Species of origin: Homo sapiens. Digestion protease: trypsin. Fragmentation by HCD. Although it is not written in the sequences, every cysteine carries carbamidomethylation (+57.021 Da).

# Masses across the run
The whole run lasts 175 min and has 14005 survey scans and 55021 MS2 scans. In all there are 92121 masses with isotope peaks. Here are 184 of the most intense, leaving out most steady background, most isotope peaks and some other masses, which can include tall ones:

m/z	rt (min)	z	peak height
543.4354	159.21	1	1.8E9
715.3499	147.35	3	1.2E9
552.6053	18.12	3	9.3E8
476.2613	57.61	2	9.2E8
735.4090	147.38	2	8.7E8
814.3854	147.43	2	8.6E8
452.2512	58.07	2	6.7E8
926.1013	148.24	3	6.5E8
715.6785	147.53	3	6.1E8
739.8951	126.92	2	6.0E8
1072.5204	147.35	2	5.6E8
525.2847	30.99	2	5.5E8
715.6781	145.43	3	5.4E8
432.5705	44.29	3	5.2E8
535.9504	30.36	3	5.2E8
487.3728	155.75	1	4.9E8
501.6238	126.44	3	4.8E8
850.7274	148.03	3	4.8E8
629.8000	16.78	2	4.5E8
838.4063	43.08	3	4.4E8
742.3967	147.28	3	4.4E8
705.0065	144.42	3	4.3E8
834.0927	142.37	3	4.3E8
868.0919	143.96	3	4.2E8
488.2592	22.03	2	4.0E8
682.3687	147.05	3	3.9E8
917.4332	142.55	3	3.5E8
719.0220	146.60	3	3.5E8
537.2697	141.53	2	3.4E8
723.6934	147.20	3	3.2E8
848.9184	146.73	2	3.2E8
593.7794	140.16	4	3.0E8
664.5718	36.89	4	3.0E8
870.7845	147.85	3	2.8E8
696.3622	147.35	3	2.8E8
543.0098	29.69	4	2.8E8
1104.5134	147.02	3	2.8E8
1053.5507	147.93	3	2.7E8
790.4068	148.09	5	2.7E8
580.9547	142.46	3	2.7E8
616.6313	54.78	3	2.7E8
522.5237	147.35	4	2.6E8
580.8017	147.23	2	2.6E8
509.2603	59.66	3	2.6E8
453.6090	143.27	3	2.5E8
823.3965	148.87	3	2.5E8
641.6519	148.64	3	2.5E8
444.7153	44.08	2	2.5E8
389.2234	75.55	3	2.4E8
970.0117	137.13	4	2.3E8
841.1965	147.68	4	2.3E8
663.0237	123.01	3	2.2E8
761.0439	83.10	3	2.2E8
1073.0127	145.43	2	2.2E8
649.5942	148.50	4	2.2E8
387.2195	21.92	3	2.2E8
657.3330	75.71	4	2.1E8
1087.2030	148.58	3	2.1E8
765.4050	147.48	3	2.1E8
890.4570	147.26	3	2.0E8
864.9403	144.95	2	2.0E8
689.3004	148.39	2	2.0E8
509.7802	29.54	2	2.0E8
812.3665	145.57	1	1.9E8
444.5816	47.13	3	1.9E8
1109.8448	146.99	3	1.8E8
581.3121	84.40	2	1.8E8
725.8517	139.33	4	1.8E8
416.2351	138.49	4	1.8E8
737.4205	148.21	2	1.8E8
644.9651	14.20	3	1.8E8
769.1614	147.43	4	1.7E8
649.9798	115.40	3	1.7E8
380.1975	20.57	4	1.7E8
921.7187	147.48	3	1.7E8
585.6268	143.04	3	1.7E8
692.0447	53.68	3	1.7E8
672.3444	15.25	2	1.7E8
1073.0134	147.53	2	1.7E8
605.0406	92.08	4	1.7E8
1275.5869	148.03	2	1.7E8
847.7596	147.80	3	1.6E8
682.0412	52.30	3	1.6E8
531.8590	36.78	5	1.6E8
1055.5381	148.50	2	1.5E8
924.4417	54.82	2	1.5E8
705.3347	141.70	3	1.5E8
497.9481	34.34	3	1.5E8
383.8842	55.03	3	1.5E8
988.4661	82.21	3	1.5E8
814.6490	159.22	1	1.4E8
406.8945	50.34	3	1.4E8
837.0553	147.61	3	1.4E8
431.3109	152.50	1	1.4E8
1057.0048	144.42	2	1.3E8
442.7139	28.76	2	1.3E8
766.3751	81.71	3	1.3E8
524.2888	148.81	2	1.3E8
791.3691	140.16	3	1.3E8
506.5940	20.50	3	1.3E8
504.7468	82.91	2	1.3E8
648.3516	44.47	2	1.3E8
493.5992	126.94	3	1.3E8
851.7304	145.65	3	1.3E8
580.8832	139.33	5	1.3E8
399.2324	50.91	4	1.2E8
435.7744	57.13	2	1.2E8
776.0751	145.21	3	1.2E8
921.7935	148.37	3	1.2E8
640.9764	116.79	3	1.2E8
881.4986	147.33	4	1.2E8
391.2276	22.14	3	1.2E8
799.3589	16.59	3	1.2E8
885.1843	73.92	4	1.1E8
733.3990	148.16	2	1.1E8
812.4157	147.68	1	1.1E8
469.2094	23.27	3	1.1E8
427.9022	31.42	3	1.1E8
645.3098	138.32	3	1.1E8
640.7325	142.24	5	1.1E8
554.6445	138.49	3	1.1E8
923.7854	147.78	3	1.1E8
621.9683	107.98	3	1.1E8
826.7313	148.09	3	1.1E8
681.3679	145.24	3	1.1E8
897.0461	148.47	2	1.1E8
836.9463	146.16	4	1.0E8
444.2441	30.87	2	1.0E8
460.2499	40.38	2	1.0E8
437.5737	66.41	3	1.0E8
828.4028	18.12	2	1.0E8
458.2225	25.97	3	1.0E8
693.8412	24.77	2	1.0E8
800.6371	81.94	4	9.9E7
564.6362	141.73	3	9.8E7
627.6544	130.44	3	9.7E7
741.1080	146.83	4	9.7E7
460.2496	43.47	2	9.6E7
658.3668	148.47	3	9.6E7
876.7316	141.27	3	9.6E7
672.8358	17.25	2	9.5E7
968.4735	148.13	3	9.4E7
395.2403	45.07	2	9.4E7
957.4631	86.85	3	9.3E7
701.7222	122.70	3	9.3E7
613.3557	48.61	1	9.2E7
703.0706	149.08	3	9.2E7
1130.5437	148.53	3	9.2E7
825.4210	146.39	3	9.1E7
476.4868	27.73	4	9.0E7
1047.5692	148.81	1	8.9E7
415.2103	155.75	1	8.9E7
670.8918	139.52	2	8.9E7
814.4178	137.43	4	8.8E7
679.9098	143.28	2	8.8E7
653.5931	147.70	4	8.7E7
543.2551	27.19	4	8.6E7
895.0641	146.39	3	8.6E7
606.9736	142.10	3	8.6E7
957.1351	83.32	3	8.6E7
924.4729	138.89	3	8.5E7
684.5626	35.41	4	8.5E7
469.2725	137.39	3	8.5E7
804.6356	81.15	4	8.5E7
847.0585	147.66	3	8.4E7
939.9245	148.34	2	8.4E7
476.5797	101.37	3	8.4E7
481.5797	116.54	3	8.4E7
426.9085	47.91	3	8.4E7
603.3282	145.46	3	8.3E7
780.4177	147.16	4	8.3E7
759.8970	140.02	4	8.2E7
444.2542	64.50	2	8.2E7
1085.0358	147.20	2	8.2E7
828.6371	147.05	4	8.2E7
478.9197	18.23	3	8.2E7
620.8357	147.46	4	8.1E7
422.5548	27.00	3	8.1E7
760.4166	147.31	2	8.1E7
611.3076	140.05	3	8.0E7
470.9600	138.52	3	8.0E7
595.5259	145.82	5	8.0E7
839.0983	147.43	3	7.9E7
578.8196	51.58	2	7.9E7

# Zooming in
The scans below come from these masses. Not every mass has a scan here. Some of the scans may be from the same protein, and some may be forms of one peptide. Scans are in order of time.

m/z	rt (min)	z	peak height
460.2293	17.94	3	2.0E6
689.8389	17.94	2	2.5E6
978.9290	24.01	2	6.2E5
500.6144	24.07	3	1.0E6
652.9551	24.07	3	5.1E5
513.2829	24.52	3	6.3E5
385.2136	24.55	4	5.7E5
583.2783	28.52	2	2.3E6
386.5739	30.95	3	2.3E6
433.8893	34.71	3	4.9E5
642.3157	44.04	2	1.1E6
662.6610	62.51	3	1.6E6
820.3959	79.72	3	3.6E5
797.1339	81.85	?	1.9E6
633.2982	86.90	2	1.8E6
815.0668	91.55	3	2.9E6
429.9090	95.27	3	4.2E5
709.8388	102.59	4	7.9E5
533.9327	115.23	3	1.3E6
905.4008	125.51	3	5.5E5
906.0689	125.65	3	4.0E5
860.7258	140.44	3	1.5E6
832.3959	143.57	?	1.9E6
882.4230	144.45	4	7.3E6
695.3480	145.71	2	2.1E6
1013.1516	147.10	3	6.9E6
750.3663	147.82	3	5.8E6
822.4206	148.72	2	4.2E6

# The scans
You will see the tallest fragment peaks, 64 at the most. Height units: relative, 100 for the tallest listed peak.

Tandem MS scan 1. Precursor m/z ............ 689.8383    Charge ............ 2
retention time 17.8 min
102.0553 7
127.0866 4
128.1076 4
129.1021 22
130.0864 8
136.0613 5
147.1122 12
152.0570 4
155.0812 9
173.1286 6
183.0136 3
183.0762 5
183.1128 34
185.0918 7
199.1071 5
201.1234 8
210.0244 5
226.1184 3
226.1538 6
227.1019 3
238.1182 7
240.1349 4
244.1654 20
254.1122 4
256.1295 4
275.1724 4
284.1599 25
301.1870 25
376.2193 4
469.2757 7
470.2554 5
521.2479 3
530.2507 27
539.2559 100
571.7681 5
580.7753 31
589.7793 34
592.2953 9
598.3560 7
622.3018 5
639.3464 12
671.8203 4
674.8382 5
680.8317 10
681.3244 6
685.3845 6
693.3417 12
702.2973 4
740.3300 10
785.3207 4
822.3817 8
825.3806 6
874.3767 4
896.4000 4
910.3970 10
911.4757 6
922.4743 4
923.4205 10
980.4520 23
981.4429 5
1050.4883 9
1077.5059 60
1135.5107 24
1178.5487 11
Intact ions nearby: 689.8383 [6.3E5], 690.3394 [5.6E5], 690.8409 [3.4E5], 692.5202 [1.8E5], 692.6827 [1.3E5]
Assigned peaks: y1 at 147.11; y2 at 275.17; y3 at 376.22; y5 at 592.30; y6 at 693.34; y7 at 822.38; y8 at 923.42; y9 at 980.45; y10 at 1077.51; y10++ at 539.26; y11 at 1178.55; y11++ at 589.78; b2 at 201.12; y1-H2O at 129.10; y1-NH3 at 130.09; y10-H2O++ at 530.25; y11-H2O++ at 580.78; b2-H2O at 183.11; b3-H2O at 284.16; a2 at 173.13; parent-H2O++ at 680.83; parent-NH3++ at 681.32; PG-CO internal at 127.09; PG internal at 155.08; TP internal at 199.11; TPG-H2O internal at 238.12; TPG internal at 256.13; imm(E) at 102.06
Interpretation: VTTPGTETSETQK
Confidence: near certain
From: Ankyrin-2 (ANK2, Q01484)

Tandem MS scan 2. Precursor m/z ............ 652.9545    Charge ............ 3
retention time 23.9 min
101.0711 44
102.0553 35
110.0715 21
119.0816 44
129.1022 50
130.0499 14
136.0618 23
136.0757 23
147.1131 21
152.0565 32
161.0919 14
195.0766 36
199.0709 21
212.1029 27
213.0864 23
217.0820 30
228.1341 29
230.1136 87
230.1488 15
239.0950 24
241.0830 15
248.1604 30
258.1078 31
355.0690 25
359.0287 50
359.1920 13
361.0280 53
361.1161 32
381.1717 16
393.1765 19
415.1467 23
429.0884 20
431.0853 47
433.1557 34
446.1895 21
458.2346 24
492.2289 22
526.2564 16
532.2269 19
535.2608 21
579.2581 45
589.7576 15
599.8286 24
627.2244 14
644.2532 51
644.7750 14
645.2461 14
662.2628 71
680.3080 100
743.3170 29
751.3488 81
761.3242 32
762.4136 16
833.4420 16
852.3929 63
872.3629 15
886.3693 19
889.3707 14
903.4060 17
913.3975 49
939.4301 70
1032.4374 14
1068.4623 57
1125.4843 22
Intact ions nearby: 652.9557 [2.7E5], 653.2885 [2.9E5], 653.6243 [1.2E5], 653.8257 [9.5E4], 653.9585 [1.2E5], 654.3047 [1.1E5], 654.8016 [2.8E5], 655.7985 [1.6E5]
Assigned peaks: y1 at 147.11; y2 at 248.16; y4 at 492.23; y5 at 579.26; y6 at 680.31; y7 at 751.35; y8 at 852.39; y9 at 939.43; y10 at 1068.46; b2 at 230.11; b4 at 446.19; b6 at 662.26; b7 at 761.32; y1-H2O at 129.10; y2-H2O at 230.15; y3-H2O at 359.19; y11-H2O++ at 589.76; b2-H2O at 212.10; b2-NH3 at 213.09; b6-H2O at 644.25; b6-NH3 at 645.25; b7-H2O at 743.32; b8-NH3 at 872.36; TD-H2O internal at 199.07; TD internal at 217.08; VQ internal at 228.13; QE internal at 258.11; TDSE internal at 433.16; imm(Q) at 101.07; imm(E) at 102.06
Interpretation: TQTDSEVQESTATSDETK
Confidence: near certain
From: Ankyrin-2 (ANK2, Q01484)

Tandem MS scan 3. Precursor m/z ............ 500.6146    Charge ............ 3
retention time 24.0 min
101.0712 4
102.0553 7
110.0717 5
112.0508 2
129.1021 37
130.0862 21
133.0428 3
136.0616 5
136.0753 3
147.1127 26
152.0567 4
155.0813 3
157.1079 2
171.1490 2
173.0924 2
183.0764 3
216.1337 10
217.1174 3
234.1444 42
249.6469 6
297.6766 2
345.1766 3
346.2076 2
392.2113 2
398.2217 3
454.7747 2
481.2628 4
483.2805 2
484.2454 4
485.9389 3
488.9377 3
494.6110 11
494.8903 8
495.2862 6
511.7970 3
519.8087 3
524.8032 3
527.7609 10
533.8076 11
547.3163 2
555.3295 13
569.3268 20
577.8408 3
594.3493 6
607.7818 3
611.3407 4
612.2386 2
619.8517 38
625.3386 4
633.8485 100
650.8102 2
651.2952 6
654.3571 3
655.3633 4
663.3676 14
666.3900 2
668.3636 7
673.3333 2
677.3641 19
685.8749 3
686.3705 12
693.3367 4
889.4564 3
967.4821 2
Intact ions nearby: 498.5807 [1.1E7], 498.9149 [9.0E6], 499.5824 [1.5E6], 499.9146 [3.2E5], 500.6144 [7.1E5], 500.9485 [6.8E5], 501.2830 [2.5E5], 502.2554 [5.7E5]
Assigned peaks: y1 at 147.11; y2 at 234.14; y7 at 693.34; y9 at 889.46; b4++ at 249.65; b8++ at 454.77; b9++ at 483.28; b10++ at 533.81; b11++ at 569.33; b12++ at 633.85; b13++ at 677.36; y1-H2O at 129.10; y1-NH3 at 130.09; y2-H2O at 216.13; y2-NH3 at 217.12; y3-H2O at 345.18; y3-H2O++ at 173.09; y13-H2O++ at 663.37; b4-NH3 at 481.26; b5-NH3 at 594.35; b5-NH3++ at 297.68; b10-H2O++ at 524.80; b12-NH3++ at 625.34; b13-H2O++ at 668.36; parent-H2O+++ at 494.61; imm(Q) at 101.07; imm(E) at 102.06
Interpretation: RGQRLPVTGTAESK
Confidence: near certain
From: Ankyrin-2 (ANK2, Q01484)

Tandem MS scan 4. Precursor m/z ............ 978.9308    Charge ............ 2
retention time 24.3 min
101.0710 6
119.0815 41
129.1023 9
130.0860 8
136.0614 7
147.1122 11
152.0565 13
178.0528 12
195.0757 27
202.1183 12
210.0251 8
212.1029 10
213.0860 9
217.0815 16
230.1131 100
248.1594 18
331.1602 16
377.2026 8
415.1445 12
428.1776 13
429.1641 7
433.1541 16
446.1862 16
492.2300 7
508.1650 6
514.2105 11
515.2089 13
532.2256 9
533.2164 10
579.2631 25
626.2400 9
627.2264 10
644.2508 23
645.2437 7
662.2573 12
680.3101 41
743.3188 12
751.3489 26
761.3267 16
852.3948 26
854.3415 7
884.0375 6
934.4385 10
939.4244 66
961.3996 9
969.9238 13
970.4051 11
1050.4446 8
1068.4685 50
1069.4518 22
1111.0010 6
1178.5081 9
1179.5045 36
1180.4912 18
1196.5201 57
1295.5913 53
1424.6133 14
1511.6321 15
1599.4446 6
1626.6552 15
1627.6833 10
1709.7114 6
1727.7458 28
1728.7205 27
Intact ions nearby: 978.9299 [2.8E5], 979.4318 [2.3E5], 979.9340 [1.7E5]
The same neutral mass as scan 2, in a different charge state and at about the same time. The peaks in common include that scan's y2, y4, y5, y6, y7, y8, y9 and y10.
Assigned peaks: y1 at 147.11; y2 at 248.16; y3 at 377.20; y4 at 492.23; y5 at 579.26; y6 at 680.31; y7 at 751.35; y8 at 852.39; y9 at 939.42; y10 at 1068.47; y11 at 1196.52; y12 at 1295.59; y13 at 1424.61; y16 at 1727.75; b2 at 230.11; b3 at 331.16; b4 at 446.19; b5 at 533.22; b6 at 662.26; b7 at 761.33; b16 at 1709.71; y1-H2O at 129.10; y1-NH3 at 130.09; y10-H2O at 1050.44; y11-H2O at 1178.51; y11-NH3 at 1179.50; b2-H2O at 212.10; b2-NH3 at 213.09; b4-H2O at 428.18; b4-NH3 at 429.16; b5-H2O at 515.21; b6-H2O at 644.25; b6-NH3 at 645.24; b7-H2O at 743.32; a2 at 202.12; parent-H2O++ at 969.92; parent-NH3++ at 970.41; TD internal at 217.08; TDSE internal at 433.15; imm(Q) at 101.07
Interpretation: TQTDSEVQESTATSDETK
Confidence: near certain
From: Ankyrin-2 (ANK2, Q01484)

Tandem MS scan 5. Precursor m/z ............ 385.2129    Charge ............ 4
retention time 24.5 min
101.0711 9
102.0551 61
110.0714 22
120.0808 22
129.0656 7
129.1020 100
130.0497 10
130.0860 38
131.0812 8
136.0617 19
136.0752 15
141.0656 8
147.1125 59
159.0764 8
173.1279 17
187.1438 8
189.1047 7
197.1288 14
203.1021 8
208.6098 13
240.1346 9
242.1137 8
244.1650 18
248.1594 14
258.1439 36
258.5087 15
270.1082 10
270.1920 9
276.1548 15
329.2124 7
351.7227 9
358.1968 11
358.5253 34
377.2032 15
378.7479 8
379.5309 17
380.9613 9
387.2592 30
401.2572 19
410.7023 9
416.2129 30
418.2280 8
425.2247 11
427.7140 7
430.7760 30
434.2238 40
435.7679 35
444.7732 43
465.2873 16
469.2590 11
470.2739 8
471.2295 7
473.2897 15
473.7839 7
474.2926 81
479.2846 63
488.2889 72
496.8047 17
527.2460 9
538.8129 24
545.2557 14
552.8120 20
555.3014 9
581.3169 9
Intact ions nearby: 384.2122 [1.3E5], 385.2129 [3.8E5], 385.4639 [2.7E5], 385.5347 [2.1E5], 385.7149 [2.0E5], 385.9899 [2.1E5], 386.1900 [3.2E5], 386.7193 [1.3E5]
Assigned peaks: y1 at 147.11; y2 at 276.15; y3 at 377.20; y3++ at 189.10; y4 at 434.22; b4++ at 270.19; b5++ at 351.72; b6++ at 401.26; b7++ at 444.77; b8++ at 488.29; b9++ at 552.81; b10++ at 581.32; y1-H2O at 129.10; y1-NH3 at 130.09; y2-H2O at 258.14; y4-H2O at 416.21; y4-H2O++ at 208.61; y5-H2O at 545.26; b7-H2O++ at 435.77; b8-H2O++ at 479.28; GT-CO internal at 131.08; GT-H2O internal at 141.07; GT internal at 159.08; imm(E) at 102.06; imm(Y) at 136.08
Interpretation: IIRRYVSSEGTEK
Confidence: near certain
From: Ankyrin-2 (ANK2, Q01484)

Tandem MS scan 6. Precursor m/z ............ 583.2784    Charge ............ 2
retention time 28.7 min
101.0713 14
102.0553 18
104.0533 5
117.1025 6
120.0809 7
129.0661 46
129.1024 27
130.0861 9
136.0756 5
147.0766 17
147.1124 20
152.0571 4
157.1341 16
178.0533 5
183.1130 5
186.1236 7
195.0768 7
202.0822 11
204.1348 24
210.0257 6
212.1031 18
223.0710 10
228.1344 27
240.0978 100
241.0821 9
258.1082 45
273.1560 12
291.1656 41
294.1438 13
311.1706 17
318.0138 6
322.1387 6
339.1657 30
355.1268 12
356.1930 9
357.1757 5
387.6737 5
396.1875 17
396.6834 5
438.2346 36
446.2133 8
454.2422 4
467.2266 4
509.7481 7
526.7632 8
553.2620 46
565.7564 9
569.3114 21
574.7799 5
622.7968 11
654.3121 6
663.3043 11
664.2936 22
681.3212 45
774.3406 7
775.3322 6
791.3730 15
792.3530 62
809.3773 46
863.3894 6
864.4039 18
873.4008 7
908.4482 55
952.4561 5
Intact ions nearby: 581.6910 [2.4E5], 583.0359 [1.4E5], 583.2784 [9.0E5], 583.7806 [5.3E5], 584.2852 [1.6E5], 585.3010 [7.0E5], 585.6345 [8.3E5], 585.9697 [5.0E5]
Assigned peaks: y1 at 147.11; y2 at 204.13; y3 at 291.17; y4 at 438.23; y5 at 553.26; y6 at 681.32; y7 at 809.38; y8 at 908.45; b2 at 258.11; b3 at 357.18; y1-H2O at 129.10; y1-NH3 at 130.09; y2-H2O at 186.12; y3-H2O at 273.16; y6-H2O at 663.30; y6-NH3 at 664.29; y7-H2O at 791.37; y7-NH3 at 792.35; y7-H2O++ at 396.19; y7-NH3++ at 396.68; y8-NH3++ at 446.21; y9-H2O++ at 509.75; b2-H2O at 240.10; b2-NH3 at 241.08; b3-H2O at 339.17; b4-H2O at 467.23; a1 at 102.06; QV internal at 228.13; QVQ internal at 356.19; imm(Q) at 101.07; imm(F) at 120.08
Interpretation: EQVQQDFSGK
Confidence: near certain
From: Ankyrin-2 (ANK2, Q01484)

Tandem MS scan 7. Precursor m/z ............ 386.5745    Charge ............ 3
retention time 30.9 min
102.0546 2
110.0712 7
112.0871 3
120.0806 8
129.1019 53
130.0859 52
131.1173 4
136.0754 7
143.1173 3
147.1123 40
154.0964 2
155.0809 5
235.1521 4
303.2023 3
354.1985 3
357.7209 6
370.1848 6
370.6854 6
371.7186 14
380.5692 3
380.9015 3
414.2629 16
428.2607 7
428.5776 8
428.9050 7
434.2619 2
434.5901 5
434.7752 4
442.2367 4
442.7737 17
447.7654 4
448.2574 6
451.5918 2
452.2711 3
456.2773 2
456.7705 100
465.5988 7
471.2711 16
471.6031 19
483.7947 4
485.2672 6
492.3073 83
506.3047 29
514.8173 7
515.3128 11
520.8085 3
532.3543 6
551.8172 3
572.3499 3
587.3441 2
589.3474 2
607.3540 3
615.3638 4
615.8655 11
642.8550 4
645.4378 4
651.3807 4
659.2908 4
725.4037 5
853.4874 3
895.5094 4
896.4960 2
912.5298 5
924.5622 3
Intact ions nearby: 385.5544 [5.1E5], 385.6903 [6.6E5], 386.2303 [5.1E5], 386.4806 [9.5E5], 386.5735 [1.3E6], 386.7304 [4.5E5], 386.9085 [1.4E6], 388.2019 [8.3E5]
Assigned peaks: y1 at 147.11; y3 at 303.20; b4++ at 235.15; b7++ at 371.72; b8++ at 428.26; b9 at 912.53; b9++ at 456.77; b10++ at 506.30; y1-H2O at 129.10; y1-NH3 at 130.09; b4-NH3 at 452.27; b7-NH3 at 725.40; b9-NH3 at 895.51; b9-H2O++ at 447.77; b9-NH3++ at 448.26; parent-H2O+++ at 380.57; parent-NH3+++ at 380.90; imm(R-NH3) at 112.09
Interpretation: RGVRVSSIGVK
Confidence: near certain
From: Ankyrin-2 (ANK2, Q01484)

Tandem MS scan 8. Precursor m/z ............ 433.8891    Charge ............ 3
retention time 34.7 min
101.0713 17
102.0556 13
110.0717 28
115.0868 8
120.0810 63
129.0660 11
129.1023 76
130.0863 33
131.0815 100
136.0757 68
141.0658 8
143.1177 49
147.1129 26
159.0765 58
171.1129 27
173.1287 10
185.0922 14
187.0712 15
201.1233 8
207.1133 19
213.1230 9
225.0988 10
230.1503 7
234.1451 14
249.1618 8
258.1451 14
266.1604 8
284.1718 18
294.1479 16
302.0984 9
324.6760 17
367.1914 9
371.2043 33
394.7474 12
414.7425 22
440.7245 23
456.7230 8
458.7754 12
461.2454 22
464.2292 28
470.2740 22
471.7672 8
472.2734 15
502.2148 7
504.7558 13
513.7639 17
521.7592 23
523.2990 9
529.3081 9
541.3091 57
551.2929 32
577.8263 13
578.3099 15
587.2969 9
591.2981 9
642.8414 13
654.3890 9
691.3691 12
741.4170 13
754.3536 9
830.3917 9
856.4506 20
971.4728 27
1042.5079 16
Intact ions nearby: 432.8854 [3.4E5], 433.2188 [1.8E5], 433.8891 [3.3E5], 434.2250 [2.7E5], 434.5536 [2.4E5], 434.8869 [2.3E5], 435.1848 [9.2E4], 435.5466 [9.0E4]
Assigned peaks: y1 at 147.11; y2 at 284.17; y3 at 371.20; y4 at 470.27; y5 at 541.31; y6 at 654.39; y7 at 741.42; y8 at 856.45; y9 at 971.47; y10 at 1042.51; y10++ at 521.76; b2 at 159.08; b3 at 258.15; b9 at 830.39; y1-H2O at 129.10; y1-NH3 at 130.09; y2-H2O at 266.16; y5-H2O at 523.30; b2-H2O at 141.07; a2 at 131.08; a3 at 230.15; ADD internal at 302.10; imm(H) at 110.07
Interpretation: SAVADDSLAVSHK
Confidence: near certain
From: Ankyrin-2 (ANK2, Q01484)

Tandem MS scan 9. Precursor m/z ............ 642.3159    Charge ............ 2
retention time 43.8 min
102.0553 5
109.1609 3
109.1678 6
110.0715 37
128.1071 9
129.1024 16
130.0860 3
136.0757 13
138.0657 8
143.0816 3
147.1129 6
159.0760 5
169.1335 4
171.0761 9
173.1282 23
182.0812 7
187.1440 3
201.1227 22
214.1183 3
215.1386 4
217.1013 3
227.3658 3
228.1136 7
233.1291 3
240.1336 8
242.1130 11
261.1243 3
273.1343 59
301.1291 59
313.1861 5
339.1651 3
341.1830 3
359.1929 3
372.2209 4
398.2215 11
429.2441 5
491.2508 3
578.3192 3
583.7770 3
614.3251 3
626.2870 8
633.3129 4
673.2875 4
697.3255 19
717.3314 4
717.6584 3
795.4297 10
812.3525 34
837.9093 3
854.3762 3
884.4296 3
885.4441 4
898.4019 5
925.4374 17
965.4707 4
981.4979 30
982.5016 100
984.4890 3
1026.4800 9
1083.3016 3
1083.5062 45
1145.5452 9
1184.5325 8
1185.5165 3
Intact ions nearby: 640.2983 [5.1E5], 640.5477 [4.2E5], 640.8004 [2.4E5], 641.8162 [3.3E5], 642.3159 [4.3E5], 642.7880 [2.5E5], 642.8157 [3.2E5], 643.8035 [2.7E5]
Assigned peaks: y1 at 182.08; y5 at 626.29; y6 at 697.33; y7 at 812.35; y8 at 925.44; y9 at 1026.48; y10 at 1083.51; b2 at 201.12; b4 at 359.19; y11-H2O++ at 583.78; b3-H2O at 240.13; b4-H2O at 341.18; a2 at 173.13; parent-H2O++ at 633.31; imm(Y) at 136.08
Interpretation: VTGTLDANRSSY
Confidence: near certain
From: Fascin (FSCN1, Q16658)

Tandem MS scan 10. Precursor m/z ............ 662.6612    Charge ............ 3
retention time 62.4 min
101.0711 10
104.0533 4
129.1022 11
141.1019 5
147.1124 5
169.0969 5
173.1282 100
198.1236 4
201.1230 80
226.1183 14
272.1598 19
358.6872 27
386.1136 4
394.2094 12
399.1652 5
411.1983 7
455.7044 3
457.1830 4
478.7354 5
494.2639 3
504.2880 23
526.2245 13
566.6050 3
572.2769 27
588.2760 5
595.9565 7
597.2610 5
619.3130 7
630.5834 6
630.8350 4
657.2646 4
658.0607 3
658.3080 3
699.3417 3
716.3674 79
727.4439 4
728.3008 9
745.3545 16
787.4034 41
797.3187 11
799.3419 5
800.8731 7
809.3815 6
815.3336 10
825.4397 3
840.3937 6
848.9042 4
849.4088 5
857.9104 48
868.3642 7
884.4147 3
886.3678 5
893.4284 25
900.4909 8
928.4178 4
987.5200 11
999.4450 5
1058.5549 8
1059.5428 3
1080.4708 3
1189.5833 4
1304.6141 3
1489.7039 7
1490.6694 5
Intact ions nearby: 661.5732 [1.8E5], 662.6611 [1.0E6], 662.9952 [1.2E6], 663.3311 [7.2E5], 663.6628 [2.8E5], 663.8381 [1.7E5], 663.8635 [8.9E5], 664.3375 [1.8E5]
Assigned peaks: y1 at 147.11; y4 at 504.29; y5 at 619.31; y6 at 716.37; y6++ at 358.69; y7 at 787.40; y7++ at 394.21; y8 at 900.49; y9 at 987.52; y9++ at 494.26; y10 at 1058.55; y12 at 1304.61; y14 at 1489.70; y14++ at 745.35; y15++ at 809.38; y16++ at 857.91; y16+++ at 572.28; y17++ at 893.43; y17+++ at 595.96; b2 at 201.12; b3 at 272.16; b9 at 928.42; b10 at 999.45; y1-H2O at 129.10; y6-NH3 at 699.34; y15-NH3++ at 800.87; y16-H2O++ at 848.90; a2 at 173.13; AP-CO internal at 141.10; AP internal at 169.10; PQ-CO internal at 198.12; PQ internal at 226.12; PQGQ internal at 411.20; PQGQD internal at 526.22; PQGQDM internal at 657.26; imm(Q) at 101.07; imm(M) at 104.05; y16-H2O++ iso1 at 849.41
Interpretation: TVAPQGQDMASIAPDNRSK
Confidence: near certain
From: Ankyrin-2 (ANK2, Q01484)

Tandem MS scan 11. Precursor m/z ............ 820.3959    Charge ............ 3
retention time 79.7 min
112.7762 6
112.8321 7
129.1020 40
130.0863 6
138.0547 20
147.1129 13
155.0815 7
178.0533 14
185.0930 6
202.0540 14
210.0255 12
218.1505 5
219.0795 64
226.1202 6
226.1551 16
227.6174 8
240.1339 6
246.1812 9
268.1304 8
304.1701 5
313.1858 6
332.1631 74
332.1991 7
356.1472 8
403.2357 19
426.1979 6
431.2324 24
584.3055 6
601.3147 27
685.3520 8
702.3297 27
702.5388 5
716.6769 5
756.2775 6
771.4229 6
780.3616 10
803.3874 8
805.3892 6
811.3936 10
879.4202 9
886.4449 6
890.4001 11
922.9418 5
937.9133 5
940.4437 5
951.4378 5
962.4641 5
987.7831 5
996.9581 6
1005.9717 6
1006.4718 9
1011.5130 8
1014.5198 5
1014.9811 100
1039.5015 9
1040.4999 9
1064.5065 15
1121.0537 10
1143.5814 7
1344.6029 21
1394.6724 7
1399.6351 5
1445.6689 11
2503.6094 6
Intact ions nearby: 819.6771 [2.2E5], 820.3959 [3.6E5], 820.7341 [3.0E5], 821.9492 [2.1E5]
Assigned peaks: y1 at 147.11; y6 at 702.33; y7 at 803.39; y8 at 890.40; y12 at 1344.60; y13 at 1445.67; y17++ at 922.94; y19++ at 1014.98; y20++ at 1064.51; y21++ at 1121.05; b2 at 219.08; b3 at 332.16; b4 at 431.23; b9 at 886.44; b10 at 1014.52; b17++ at 879.42; y1-H2O at 129.10; y1-NH3 at 130.09; y19-H2O++ at 1005.97; y19-NH3++ at 1006.47; b2-CH4SO at 155.08; a3 at 304.17; a4 at 403.24; PS internal at 185.09; PSK internal at 313.19; PEE internal at 356.15; PSSPSK internal at 584.31
Interpretation: AM(ox)IVPSSPSKTPEEVSTPAEEEK
Confidence: near certain
From: Ankyrin-2 (ANK2, Q01484)

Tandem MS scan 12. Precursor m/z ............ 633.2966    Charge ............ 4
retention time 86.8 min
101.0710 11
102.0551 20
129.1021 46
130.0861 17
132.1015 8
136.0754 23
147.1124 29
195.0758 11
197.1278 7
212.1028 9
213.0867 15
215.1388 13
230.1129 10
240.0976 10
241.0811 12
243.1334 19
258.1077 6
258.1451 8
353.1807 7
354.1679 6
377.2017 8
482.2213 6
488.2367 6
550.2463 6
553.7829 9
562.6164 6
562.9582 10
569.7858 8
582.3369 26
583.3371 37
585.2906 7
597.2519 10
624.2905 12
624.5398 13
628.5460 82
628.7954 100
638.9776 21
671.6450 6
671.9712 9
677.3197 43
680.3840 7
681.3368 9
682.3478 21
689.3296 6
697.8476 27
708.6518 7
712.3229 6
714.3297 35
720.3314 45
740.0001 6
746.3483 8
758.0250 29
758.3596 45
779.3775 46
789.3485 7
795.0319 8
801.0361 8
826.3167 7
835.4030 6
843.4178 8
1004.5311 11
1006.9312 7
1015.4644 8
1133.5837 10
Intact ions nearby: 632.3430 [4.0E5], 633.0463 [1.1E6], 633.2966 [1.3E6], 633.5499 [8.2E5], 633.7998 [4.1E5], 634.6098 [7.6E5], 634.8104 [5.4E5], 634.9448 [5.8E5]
Assigned peaks: y1 at 147.11; y3 at 377.20; y7 at 835.40; y9++ at 569.79; y11++ at 697.85; y12++ at 779.38; y13++ at 843.42; y13+++ at 562.62; y15+++ at 638.98; y16++ at 1015.46; y16+++ at 677.32; y17+++ at 720.33; y18+++ at 758.03; y19+++ at 801.04; b2 at 258.11; b19+++ at 795.03; y1-H2O at 129.10; y1-NH3 at 130.09; y2-H2O at 258.15; y4-H2O at 488.24; y11-NH3++ at 689.33; b2-H2O at 240.10; b2-NH3 at 241.08; b3-H2O at 353.18; b3-NH3 at 354.17; b4-H2O at 482.22; b5-H2O at 597.25; b7-H2O at 826.32; a1 at 101.07; a2 at 230.11; parent-H2O++++ at 628.55; parent-NH3++++ at 628.80; EL-CO internal at 215.14; EL internal at 243.13; imm(E) at 102.06; imm(Y) at 136.08; y18+++ iso1 at 758.36
Interpretation: QELEDNDKYQQFRLSEETEK at M+1
Confidence: near certain
From: Ankyrin-2 (ANK2, Q01484)

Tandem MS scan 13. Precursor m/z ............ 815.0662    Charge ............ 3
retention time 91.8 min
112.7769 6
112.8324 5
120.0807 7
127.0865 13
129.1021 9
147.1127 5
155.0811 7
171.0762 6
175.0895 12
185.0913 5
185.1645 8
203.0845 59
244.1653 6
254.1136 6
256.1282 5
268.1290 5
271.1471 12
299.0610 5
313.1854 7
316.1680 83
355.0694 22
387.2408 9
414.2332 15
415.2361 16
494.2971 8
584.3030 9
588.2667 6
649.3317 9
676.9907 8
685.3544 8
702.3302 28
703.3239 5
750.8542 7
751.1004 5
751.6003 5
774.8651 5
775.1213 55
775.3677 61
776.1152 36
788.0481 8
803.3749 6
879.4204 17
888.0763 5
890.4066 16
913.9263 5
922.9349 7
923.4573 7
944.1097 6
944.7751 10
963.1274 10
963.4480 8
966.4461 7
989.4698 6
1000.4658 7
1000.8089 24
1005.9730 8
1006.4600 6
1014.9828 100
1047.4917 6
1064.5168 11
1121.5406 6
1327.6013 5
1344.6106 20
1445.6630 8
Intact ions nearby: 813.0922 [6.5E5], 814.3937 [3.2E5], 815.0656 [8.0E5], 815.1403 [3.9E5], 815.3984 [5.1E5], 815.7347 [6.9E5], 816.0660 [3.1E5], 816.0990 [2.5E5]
Against scan 11, the neutral mass is about 15.99 Da lighter. The peaks in common include that scan's y6, y7, y8, y12, y13, y17++, y19++ and y20++. Shifted by that mass: scan 11's b2 to 203.08, b3 to 316.17, b4 to 415.24.
Assigned peaks: y1 at 147.11; y6 at 702.33; y7 at 803.37; y8 at 890.41; y9 at 989.47; y12 at 1344.61; y13 at 1445.66; y16++ at 879.42; y17++ at 922.93; y18++ at 966.45; y19++ at 1014.98; y20++ at 1064.52; b2 at 203.08; b3 at 316.17; b4 at 415.24; y1-H2O at 129.10; y12-NH3 at 1327.60; y17-H2O++ at 913.93; y19-H2O++ at 1005.97; y19-NH3++ at 1006.46; a2 at 175.09; a4 at 387.24; PS internal at 185.09; PSK internal at 313.19; PSKT internal at 414.23; PSSPSK internal at 584.30
Interpretation: AMIVPSSPSKTPEEVSTPAEEEK
Confidence: near certain
From: Ankyrin-2 (ANK2, Q01484)

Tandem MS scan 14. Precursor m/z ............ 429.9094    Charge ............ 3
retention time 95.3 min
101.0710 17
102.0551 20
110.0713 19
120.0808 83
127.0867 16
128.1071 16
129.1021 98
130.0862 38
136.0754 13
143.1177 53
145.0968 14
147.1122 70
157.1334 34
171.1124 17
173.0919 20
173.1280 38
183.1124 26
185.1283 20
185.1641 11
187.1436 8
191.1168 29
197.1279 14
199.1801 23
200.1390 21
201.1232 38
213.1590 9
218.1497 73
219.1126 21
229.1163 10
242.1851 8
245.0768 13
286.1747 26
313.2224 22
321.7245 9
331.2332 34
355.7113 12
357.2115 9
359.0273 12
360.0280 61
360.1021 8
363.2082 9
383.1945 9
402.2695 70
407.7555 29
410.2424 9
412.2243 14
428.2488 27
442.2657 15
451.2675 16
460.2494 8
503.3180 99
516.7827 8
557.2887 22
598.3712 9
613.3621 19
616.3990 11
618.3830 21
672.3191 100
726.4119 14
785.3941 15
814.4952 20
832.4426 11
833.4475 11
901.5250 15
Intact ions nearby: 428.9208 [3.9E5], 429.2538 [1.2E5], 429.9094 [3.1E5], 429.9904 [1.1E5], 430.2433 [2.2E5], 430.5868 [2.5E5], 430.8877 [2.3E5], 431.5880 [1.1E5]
Assigned peaks: y1 at 147.11; y2 at 218.15; y3 at 331.23; y4 at 402.27; y5 at 503.32; y6 at 616.40; b2 at 200.14; b3 at 313.22; b4 at 428.25; b5 at 557.29; b6 at 672.32; b7 at 785.39; y1-H2O at 129.10; y1-NH3 at 130.09; y2-NH3 at 201.12; y7-H2O++ at 357.21; b2-NH3 at 183.11; b4-H2O at 410.24; TA-CO internal at 145.10; AI-CO internal at 157.13; TA internal at 173.09; AI internal at 185.13; ID internal at 229.12; DE internal at 245.08; LTA internal at 286.17; DED internal at 360.10; imm(E) at 102.06
Interpretation: KAIDEDLTALAK
Confidence: near certain
From: TRAF2 and NCK-interacting protein kinase (TNIK, Q9UKE5)

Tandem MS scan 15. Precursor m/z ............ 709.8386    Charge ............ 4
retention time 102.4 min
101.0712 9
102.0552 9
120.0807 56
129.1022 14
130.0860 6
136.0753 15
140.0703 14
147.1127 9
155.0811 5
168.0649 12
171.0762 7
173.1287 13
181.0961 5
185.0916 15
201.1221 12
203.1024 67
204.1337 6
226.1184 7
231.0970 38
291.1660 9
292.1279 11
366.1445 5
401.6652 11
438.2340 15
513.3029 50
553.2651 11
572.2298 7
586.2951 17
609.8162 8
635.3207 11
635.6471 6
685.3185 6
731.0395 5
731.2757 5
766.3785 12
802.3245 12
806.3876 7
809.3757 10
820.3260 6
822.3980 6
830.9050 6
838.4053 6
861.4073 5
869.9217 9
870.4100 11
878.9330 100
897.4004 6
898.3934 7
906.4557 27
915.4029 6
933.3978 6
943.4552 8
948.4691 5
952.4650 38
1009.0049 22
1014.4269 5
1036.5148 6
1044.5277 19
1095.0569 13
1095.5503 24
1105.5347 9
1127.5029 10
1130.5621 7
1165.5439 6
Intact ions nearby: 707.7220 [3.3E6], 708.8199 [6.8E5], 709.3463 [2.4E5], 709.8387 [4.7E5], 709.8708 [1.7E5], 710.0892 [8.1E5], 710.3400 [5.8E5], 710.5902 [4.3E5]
Compared with scan 6, the neutral mass is about 1670.78 Da heavier. Recurring here: that scan's y1, y2, y3, y4, y5 and y7.
Assigned peaks: y1 at 147.11; y2 at 204.13; y3 at 291.17; y4 at 438.23; y5 at 553.27; y7 at 809.38; y9 at 1036.51; y10 at 1165.54; y13++ at 766.38; y15++ at 878.93; y15+++ at 586.30; y16++ at 952.47; y16+++ at 635.32; y17++ at 1009.00; y18++ at 1044.53; y19++ at 1095.06; y20++ at 1130.56; b2 at 231.10; b9 at 820.33; y1-H2O at 129.10; y1-NH3 at 130.09; y15-H2O++ at 869.92; y15-NH3++ at 870.41; y16-H2O++ at 943.46; b8-H2O at 731.28; b9-H2O at 802.32; b10-H2O at 915.40; a2 at 203.10; PQ internal at 226.12; FSG internal at 292.13; imm(Q) at 101.07; imm(E) at 102.06; imm(F) at 120.08; y19++ iso1 at 1095.55
Interpretation: TEGDSSATALFPQTHKEQVQQDFSGK
Confidence: near certain
From: Ankyrin-2 (ANK2, Q01484)

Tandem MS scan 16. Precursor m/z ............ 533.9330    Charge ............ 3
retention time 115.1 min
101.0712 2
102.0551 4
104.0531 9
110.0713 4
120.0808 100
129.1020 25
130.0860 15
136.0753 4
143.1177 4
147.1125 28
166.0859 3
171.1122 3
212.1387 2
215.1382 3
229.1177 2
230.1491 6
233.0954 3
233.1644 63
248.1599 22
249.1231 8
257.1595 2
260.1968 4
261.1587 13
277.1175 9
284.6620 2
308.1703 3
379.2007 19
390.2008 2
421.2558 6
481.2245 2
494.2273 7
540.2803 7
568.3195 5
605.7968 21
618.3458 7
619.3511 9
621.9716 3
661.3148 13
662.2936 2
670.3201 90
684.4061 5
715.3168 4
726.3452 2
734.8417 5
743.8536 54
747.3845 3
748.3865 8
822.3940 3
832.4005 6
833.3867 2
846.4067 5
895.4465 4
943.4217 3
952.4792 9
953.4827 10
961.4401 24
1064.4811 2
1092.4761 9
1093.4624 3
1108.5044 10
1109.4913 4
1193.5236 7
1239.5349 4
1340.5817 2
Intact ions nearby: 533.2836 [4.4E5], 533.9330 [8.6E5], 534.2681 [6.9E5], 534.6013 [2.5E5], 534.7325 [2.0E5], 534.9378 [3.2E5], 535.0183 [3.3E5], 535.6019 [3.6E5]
Assigned peaks: y1 at 147.11; y2 at 248.16; y3 at 379.20; y4 at 494.23; y8 at 822.39; y10++ at 540.28; y11++ at 605.80; y12++ at 670.32; y13++ at 743.85; b2 at 261.16; b3 at 390.20; y1-H2O at 129.10; y1-NH3 at 130.09; y2-H2O at 230.15; y6-NH3 at 661.31; y13-H2O++ at 734.84; a2 at 233.16; ID internal at 229.12; MT internal at 233.10; FE-CO internal at 249.12; FE internal at 277.12; imm(E) at 102.06; imm(M) at 104.05; imm(F) at 120.08
Interpretation: LFEMTRSGAIDMTK
Confidence: near certain
From: Ankyrin-2 (ANK2, Q01484)

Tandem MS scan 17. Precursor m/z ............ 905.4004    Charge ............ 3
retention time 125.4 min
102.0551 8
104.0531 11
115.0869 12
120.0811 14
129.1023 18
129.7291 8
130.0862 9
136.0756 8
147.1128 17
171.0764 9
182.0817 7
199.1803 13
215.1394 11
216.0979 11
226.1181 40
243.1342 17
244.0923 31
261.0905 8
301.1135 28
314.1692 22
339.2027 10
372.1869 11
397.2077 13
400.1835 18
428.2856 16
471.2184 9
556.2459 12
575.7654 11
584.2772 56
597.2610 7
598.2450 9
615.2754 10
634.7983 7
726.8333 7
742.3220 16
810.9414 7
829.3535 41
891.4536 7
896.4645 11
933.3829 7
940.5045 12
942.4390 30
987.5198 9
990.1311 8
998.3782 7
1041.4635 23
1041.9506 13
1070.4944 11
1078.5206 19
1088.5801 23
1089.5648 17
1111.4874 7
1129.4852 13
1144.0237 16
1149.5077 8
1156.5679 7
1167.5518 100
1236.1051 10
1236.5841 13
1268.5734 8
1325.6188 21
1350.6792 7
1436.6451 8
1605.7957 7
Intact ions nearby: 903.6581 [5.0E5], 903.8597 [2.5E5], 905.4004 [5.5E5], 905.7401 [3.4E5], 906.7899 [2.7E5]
Assigned peaks: y1 at 147.11; y3 at 397.21; y6 at 742.32; y7 at 829.35; y8 at 942.44; y9 at 1070.49; y10 at 1167.55; y10++ at 584.28; y11++ at 634.80; y12 at 1325.62; b2 at 244.09; b3 at 301.11; b4 at 400.18; b5 at 471.22; b7 at 615.28; b12 at 1129.49; y1-H2O at 129.10; y1-NH3 at 130.09; y10-NH3++ at 575.77; y13-H2O at 1436.65; y19-H2O++ at 1041.46; y19-NH3++ at 1041.95; y22-NH3++ at 1149.51; b7-H2O at 597.26; b7-NH3 at 598.25; b12-H2O at 1111.49; a2 at 216.10; a4 at 372.19; PQ internal at 226.12; ME internal at 261.09; PQI internal at 339.20; imm(E) at 102.06; imm(M) at 104.05; imm(Y) at 136.08
Interpretation: NEGVAGSPCGSLMEGTPQISSEESYK
Confidence: near certain
From: Ankyrin-2 (ANK2, Q01484)

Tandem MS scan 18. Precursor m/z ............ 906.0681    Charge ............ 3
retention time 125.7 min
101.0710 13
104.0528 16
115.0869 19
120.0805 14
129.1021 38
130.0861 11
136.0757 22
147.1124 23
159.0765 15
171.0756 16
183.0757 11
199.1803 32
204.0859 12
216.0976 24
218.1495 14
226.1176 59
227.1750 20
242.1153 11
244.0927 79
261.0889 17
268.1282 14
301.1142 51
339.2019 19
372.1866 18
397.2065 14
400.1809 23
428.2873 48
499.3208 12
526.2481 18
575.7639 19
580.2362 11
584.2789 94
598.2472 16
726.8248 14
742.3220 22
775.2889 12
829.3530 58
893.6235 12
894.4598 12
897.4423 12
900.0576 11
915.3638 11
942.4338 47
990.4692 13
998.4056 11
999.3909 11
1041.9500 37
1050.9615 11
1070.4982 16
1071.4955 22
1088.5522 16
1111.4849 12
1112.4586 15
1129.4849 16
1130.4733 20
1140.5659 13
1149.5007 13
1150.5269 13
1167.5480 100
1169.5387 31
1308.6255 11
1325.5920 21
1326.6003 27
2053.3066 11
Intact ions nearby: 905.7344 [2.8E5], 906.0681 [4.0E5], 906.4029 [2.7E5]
Assigned peaks: y1 at 147.11; y3 at 397.21; y4 at 526.25; y6 at 742.32; y7 at 829.35; y8 at 942.43; y9 at 1070.50; y10 at 1167.55; y10++ at 584.28; b2 at 244.09; b3 at 301.11; b4 at 400.18; b12 at 1129.48; y1-H2O at 129.10; y1-NH3 at 130.09; y10-NH3 at 1150.53; y10-NH3++ at 575.76; y19-NH3++ at 1041.95; y22-NH3++ at 1149.50; b7-NH3 at 598.25; b12-H2O at 1111.48; b12-NH3 at 1112.46; a2 at 216.10; a4 at 372.19; GT internal at 159.08; PQ internal at 226.12; ME internal at 261.09; PQI internal at 339.20; imm(Q) at 101.07; imm(M) at 104.05; imm(Y) at 136.08; y9 iso1 at 1071.50
Interpretation: NEGVAGSPCGSLMEGTPQISSEESYK at M+2
Confidence: very likely
From: Ankyrin-2 (ANK2, Q01484)

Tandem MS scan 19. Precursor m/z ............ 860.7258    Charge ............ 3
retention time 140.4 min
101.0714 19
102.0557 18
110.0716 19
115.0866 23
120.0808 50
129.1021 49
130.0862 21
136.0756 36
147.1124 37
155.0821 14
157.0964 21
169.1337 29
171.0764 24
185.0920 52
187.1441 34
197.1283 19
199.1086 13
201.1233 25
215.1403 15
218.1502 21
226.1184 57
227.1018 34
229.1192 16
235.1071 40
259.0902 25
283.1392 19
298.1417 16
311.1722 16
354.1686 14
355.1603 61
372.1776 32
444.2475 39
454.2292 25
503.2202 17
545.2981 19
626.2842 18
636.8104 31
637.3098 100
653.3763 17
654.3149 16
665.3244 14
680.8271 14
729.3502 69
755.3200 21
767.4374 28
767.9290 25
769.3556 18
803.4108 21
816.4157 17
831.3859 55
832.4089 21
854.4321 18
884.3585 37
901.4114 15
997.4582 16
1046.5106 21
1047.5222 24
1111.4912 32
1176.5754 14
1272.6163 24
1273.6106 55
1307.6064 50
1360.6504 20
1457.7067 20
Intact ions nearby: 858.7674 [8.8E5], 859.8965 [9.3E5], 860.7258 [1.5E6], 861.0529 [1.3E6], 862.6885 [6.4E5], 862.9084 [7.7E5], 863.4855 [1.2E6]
Assigned peaks: y1 at 147.11; y3++ at 199.11; y4 at 454.23; y6 at 626.28; y7 at 755.32; y8 at 884.36; y9 at 997.46; y10 at 1111.49; y12 at 1307.61; y12++ at 654.31; y15++ at 831.39; b2 at 259.09; b3 at 372.18; b4 at 503.22; y1-H2O at 129.10; y1-NH3 at 130.09; b3-H2O at 354.17; b7-H2O at 769.36; a1 at 102.06; PVN internal at 311.17; PQE internal at 355.16; PQEPVN internal at 665.32; imm(Q) at 101.07; imm(Y) at 136.08
Interpretation: EEIMVQGMPQEPVNIEEGDGYSK at M+1
Confidence: near certain
From: Ankyrin-2 (ANK2, Q01484)

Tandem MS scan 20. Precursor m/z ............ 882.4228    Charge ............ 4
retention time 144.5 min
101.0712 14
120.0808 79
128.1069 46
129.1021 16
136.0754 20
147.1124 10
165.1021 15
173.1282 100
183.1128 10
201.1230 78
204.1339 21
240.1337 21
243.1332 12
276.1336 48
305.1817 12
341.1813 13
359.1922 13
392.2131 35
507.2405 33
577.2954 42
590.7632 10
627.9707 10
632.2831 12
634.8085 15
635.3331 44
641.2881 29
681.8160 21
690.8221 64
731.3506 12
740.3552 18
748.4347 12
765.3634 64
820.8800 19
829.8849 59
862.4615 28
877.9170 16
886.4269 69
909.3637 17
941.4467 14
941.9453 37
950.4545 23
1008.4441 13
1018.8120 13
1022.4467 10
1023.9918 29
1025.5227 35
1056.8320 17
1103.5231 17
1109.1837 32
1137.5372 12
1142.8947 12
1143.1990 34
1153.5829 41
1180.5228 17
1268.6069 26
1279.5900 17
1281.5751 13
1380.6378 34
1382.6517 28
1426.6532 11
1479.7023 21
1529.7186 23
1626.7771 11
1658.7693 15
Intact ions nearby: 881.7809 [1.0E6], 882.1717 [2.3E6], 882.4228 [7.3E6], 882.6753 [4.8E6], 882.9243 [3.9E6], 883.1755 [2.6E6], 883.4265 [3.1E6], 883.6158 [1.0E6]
Assigned peaks: y1 at 147.11; y2 at 204.13; y3 at 305.18; y4 at 392.21; y5 at 507.24; y6 at 635.33; y8 at 862.46; y9 at 1025.52; y11 at 1153.58; y11++ at 577.30; y12 at 1268.61; y12++ at 634.81; y13 at 1382.65; y14 at 1529.72; y14++ at 765.36; y15 at 1658.77; y15++ at 829.88; y16++ at 886.43; y17++ at 950.45; y18++ at 1023.99; y27+++ at 1018.81; y30+++ at 1109.18; b2 at 201.12; b4 at 359.19; b13 at 1380.64; b13++ at 690.82; b14 at 1479.70; b14++ at 740.36; b15 at 1626.78; b16++ at 877.92; y1-H2O at 129.10; y15-H2O++ at 820.88; y17-H2O++ at 941.45; y17-NH3++ at 941.95; b2-H2O at 183.11; b3-H2O at 240.13; b4-H2O at 341.18; b13-H2O++ at 681.82; b14-H2O++ at 731.35; a2 at 173.13; LE internal at 243.13; FQ internal at 276.13; imm(Q) at 101.07; imm(F) at 120.08; imm(Y) at 136.08
Interpretation: VTGTLDANRSSYDVFQLEFNDGAYNIKDSTGK at M+1
Confidence: near certain
From: Fascin (FSCN1, Q16658)

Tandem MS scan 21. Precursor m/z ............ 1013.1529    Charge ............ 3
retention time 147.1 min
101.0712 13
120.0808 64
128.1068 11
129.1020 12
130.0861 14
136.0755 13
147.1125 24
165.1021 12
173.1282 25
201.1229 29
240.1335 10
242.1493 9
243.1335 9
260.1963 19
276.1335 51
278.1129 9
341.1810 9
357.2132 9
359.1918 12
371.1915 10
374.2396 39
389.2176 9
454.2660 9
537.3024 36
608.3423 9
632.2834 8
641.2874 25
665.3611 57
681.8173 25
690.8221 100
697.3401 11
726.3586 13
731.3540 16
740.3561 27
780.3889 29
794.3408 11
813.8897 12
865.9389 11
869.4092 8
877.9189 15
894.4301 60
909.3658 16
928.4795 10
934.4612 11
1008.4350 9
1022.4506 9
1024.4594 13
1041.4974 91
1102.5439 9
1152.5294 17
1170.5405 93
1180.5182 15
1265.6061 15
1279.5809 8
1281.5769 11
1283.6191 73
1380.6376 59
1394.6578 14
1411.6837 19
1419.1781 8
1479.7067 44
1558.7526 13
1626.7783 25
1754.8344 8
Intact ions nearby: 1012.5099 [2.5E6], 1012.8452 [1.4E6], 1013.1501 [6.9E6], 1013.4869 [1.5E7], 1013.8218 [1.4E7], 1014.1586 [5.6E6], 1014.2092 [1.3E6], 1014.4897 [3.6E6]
Assigned peaks: y1 at 147.11; y2 at 260.20; y3 at 374.24; y4 at 537.30; y5 at 608.34; y6 at 665.36; y7 at 780.39; y8 at 894.43; y9 at 1041.50; y10 at 1170.54; y11 at 1283.62; y12 at 1411.68; y13 at 1558.75; y25++ at 1419.18; b2 at 201.12; b4 at 359.19; b9 at 928.48; b11 at 1102.54; b12 at 1265.61; b13 at 1380.64; b13++ at 690.82; b14 at 1479.71; b14++ at 740.36; b15 at 1626.78; b15++ at 813.89; b16 at 1754.83; b16++ at 877.92; b17++ at 934.46; y1-H2O at 129.10; y1-NH3 at 130.09; y3-NH3 at 357.21; y10-H2O at 1152.53; y12-NH3 at 1394.66; y12-H2O++ at 697.34; b3-H2O at 240.13; b4-H2O at 341.18; b5-H2O at 454.27; b13-H2O++ at 681.82; b14-H2O++ at 731.35; b16-NH3++ at 869.41; a2 at 173.13; QL internal at 242.15; LE internal at 243.13; FQ internal at 276.13; YN internal at 278.11; QLE internal at 371.19; FQL internal at 389.22; imm(Q) at 101.07; imm(F) at 120.08; imm(Y) at 136.08
Interpretation: VTGTLDANRSSYDVFQLEFNDGAYNIK
Confidence: near certain
From: Fascin (FSCN1, Q16658)

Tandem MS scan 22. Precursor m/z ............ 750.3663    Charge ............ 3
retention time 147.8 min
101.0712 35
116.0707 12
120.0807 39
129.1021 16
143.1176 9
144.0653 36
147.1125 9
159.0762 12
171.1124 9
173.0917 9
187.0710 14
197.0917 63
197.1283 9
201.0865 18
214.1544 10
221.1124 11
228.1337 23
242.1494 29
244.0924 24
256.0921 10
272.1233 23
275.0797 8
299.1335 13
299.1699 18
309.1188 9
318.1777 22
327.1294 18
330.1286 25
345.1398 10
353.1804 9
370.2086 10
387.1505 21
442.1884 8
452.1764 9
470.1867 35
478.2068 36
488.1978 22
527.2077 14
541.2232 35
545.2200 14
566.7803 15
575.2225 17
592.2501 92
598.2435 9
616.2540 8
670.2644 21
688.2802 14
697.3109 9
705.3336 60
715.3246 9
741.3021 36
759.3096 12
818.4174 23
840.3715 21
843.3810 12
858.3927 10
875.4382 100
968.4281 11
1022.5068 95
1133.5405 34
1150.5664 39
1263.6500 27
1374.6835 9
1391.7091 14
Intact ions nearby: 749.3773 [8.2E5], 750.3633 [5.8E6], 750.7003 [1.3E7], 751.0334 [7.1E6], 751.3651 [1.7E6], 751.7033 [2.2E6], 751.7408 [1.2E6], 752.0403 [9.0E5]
Assigned peaks: none made
Interpretation: unassigned

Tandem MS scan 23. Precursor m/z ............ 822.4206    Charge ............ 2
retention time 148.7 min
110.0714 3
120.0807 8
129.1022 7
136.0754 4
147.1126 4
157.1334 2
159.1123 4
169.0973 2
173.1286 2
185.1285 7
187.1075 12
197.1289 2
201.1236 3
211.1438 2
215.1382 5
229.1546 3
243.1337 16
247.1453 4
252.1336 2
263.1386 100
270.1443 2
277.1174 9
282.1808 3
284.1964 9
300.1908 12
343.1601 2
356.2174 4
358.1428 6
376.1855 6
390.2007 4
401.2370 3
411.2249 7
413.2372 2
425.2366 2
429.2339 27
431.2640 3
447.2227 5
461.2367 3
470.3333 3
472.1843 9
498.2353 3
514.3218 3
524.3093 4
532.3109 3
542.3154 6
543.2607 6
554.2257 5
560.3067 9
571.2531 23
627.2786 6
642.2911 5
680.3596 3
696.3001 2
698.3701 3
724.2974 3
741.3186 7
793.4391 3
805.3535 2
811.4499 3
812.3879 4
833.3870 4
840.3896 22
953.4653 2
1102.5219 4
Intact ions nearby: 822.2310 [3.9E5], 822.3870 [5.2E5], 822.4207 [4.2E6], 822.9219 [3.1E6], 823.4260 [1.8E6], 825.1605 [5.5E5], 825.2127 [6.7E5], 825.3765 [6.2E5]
Assigned peaks: y2 at 263.14; y7 at 833.39; y10 at 1102.52; b2 at 187.11; b3 at 300.19; b4 at 429.23; b5 at 542.32; b8 at 811.45; b2-H2O at 169.10; b3-H2O at 282.18; b4-H2O at 411.22; b5-H2O at 524.31; b8-H2O at 793.44; a2 at 159.11; a4 at 401.24; a5 at 514.32; VP internal at 197.13; IP internal at 211.14; IE-CO internal at 215.14; IE internal at 243.13; PTA-H2O internal at 252.13; PTA internal at 270.14; ENV internal at 343.16; IEI internal at 356.22; PME internal at 358.14; PMEN internal at 472.18; PTAPM internal at 498.24; PMENV internal at 571.25; PTAPME internal at 627.28; imm(F) at 120.08
Interpretation: SVIEIPTAPMENVPF
Confidence: very likely
From: Ankyrin-2 (ANK2, Q01484)

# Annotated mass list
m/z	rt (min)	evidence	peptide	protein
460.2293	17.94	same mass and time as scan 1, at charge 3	VTTPGTETSETQK	ANK2
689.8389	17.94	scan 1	VTTPGTETSETQK	ANK2
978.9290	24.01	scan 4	TQTDSEVQESTATSDETK	ANK2
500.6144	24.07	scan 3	RGQRLPVTGTAESK	ANK2
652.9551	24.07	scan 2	TQTDSEVQESTATSDETK	ANK2
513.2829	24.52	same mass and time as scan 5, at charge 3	IIRRYVSSEGTEK	ANK2
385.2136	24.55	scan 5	IIRRYVSSEGTEK	ANK2
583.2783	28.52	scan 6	EQVQQDFSGK	ANK2
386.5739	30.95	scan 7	RGVRVSSIGVK	ANK2
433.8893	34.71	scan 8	SAVADDSLAVSHK	ANK2
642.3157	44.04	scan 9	VTGTLDANRSSY	FSCN1
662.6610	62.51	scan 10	TVAPQGQDMASIAPDNRSK	ANK2
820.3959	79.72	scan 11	AM(ox)IVPSSPSKTPEEVSTPAEEEK	ANK2
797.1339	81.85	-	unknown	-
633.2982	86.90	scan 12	QELEDNDKYQQFRLSEETEK at M+1	ANK2
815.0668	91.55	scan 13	AMIVPSSPSKTPEEVSTPAEEEK	ANK2
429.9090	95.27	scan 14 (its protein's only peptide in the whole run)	KAIDEDLTALAK	TNIK (rests on one peptide)
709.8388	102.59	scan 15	TEGDSSATALFPQTHKEQVQQDFSGK	ANK2
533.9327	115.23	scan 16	LFEMTRSGAIDMTK	ANK2
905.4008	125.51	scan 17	NEGVAGSPCGSLMEGTPQISSEESYK	ANK2
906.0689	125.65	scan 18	NEGVAGSPCGSLMEGTPQISSEESYK at M+2	ANK2
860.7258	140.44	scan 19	EEIMVQGMPQEPVNIEEGDGYSK at M+1	ANK2
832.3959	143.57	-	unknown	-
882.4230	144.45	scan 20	VTGTLDANRSSYDVFQLEFNDGAYNIKDSTGK at M+1	FSCN1
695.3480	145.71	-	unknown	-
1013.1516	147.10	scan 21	VTGTLDANRSSYDVFQLEFNDGAYNIK	FSCN1
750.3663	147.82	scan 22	unknown	-
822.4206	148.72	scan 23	SVIEIPTAPMENVPF	ANK2

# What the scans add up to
- Scans 1, 2, 3, 4, 5, 6, 7, 8, 10, 11, 12, 13, 15, 16, 17, 18, 19 and 23: 15 peptides of Ankyrin-2 (ANK2, Q01484). These scans cover residues 2052-2076, 2142-2161, 2207-2232, 2363-2380, 2422-2434, 3108-3121, 3283-3297, 3371-3389, 3731-3756, 3774-3809 and 3903-3938 of its 3957 residues.
- Scans 9, 20 and 21: 3 peptides of Fascin (FSCN1, Q16658). These scans cover residues 400-431 of its 493 residues.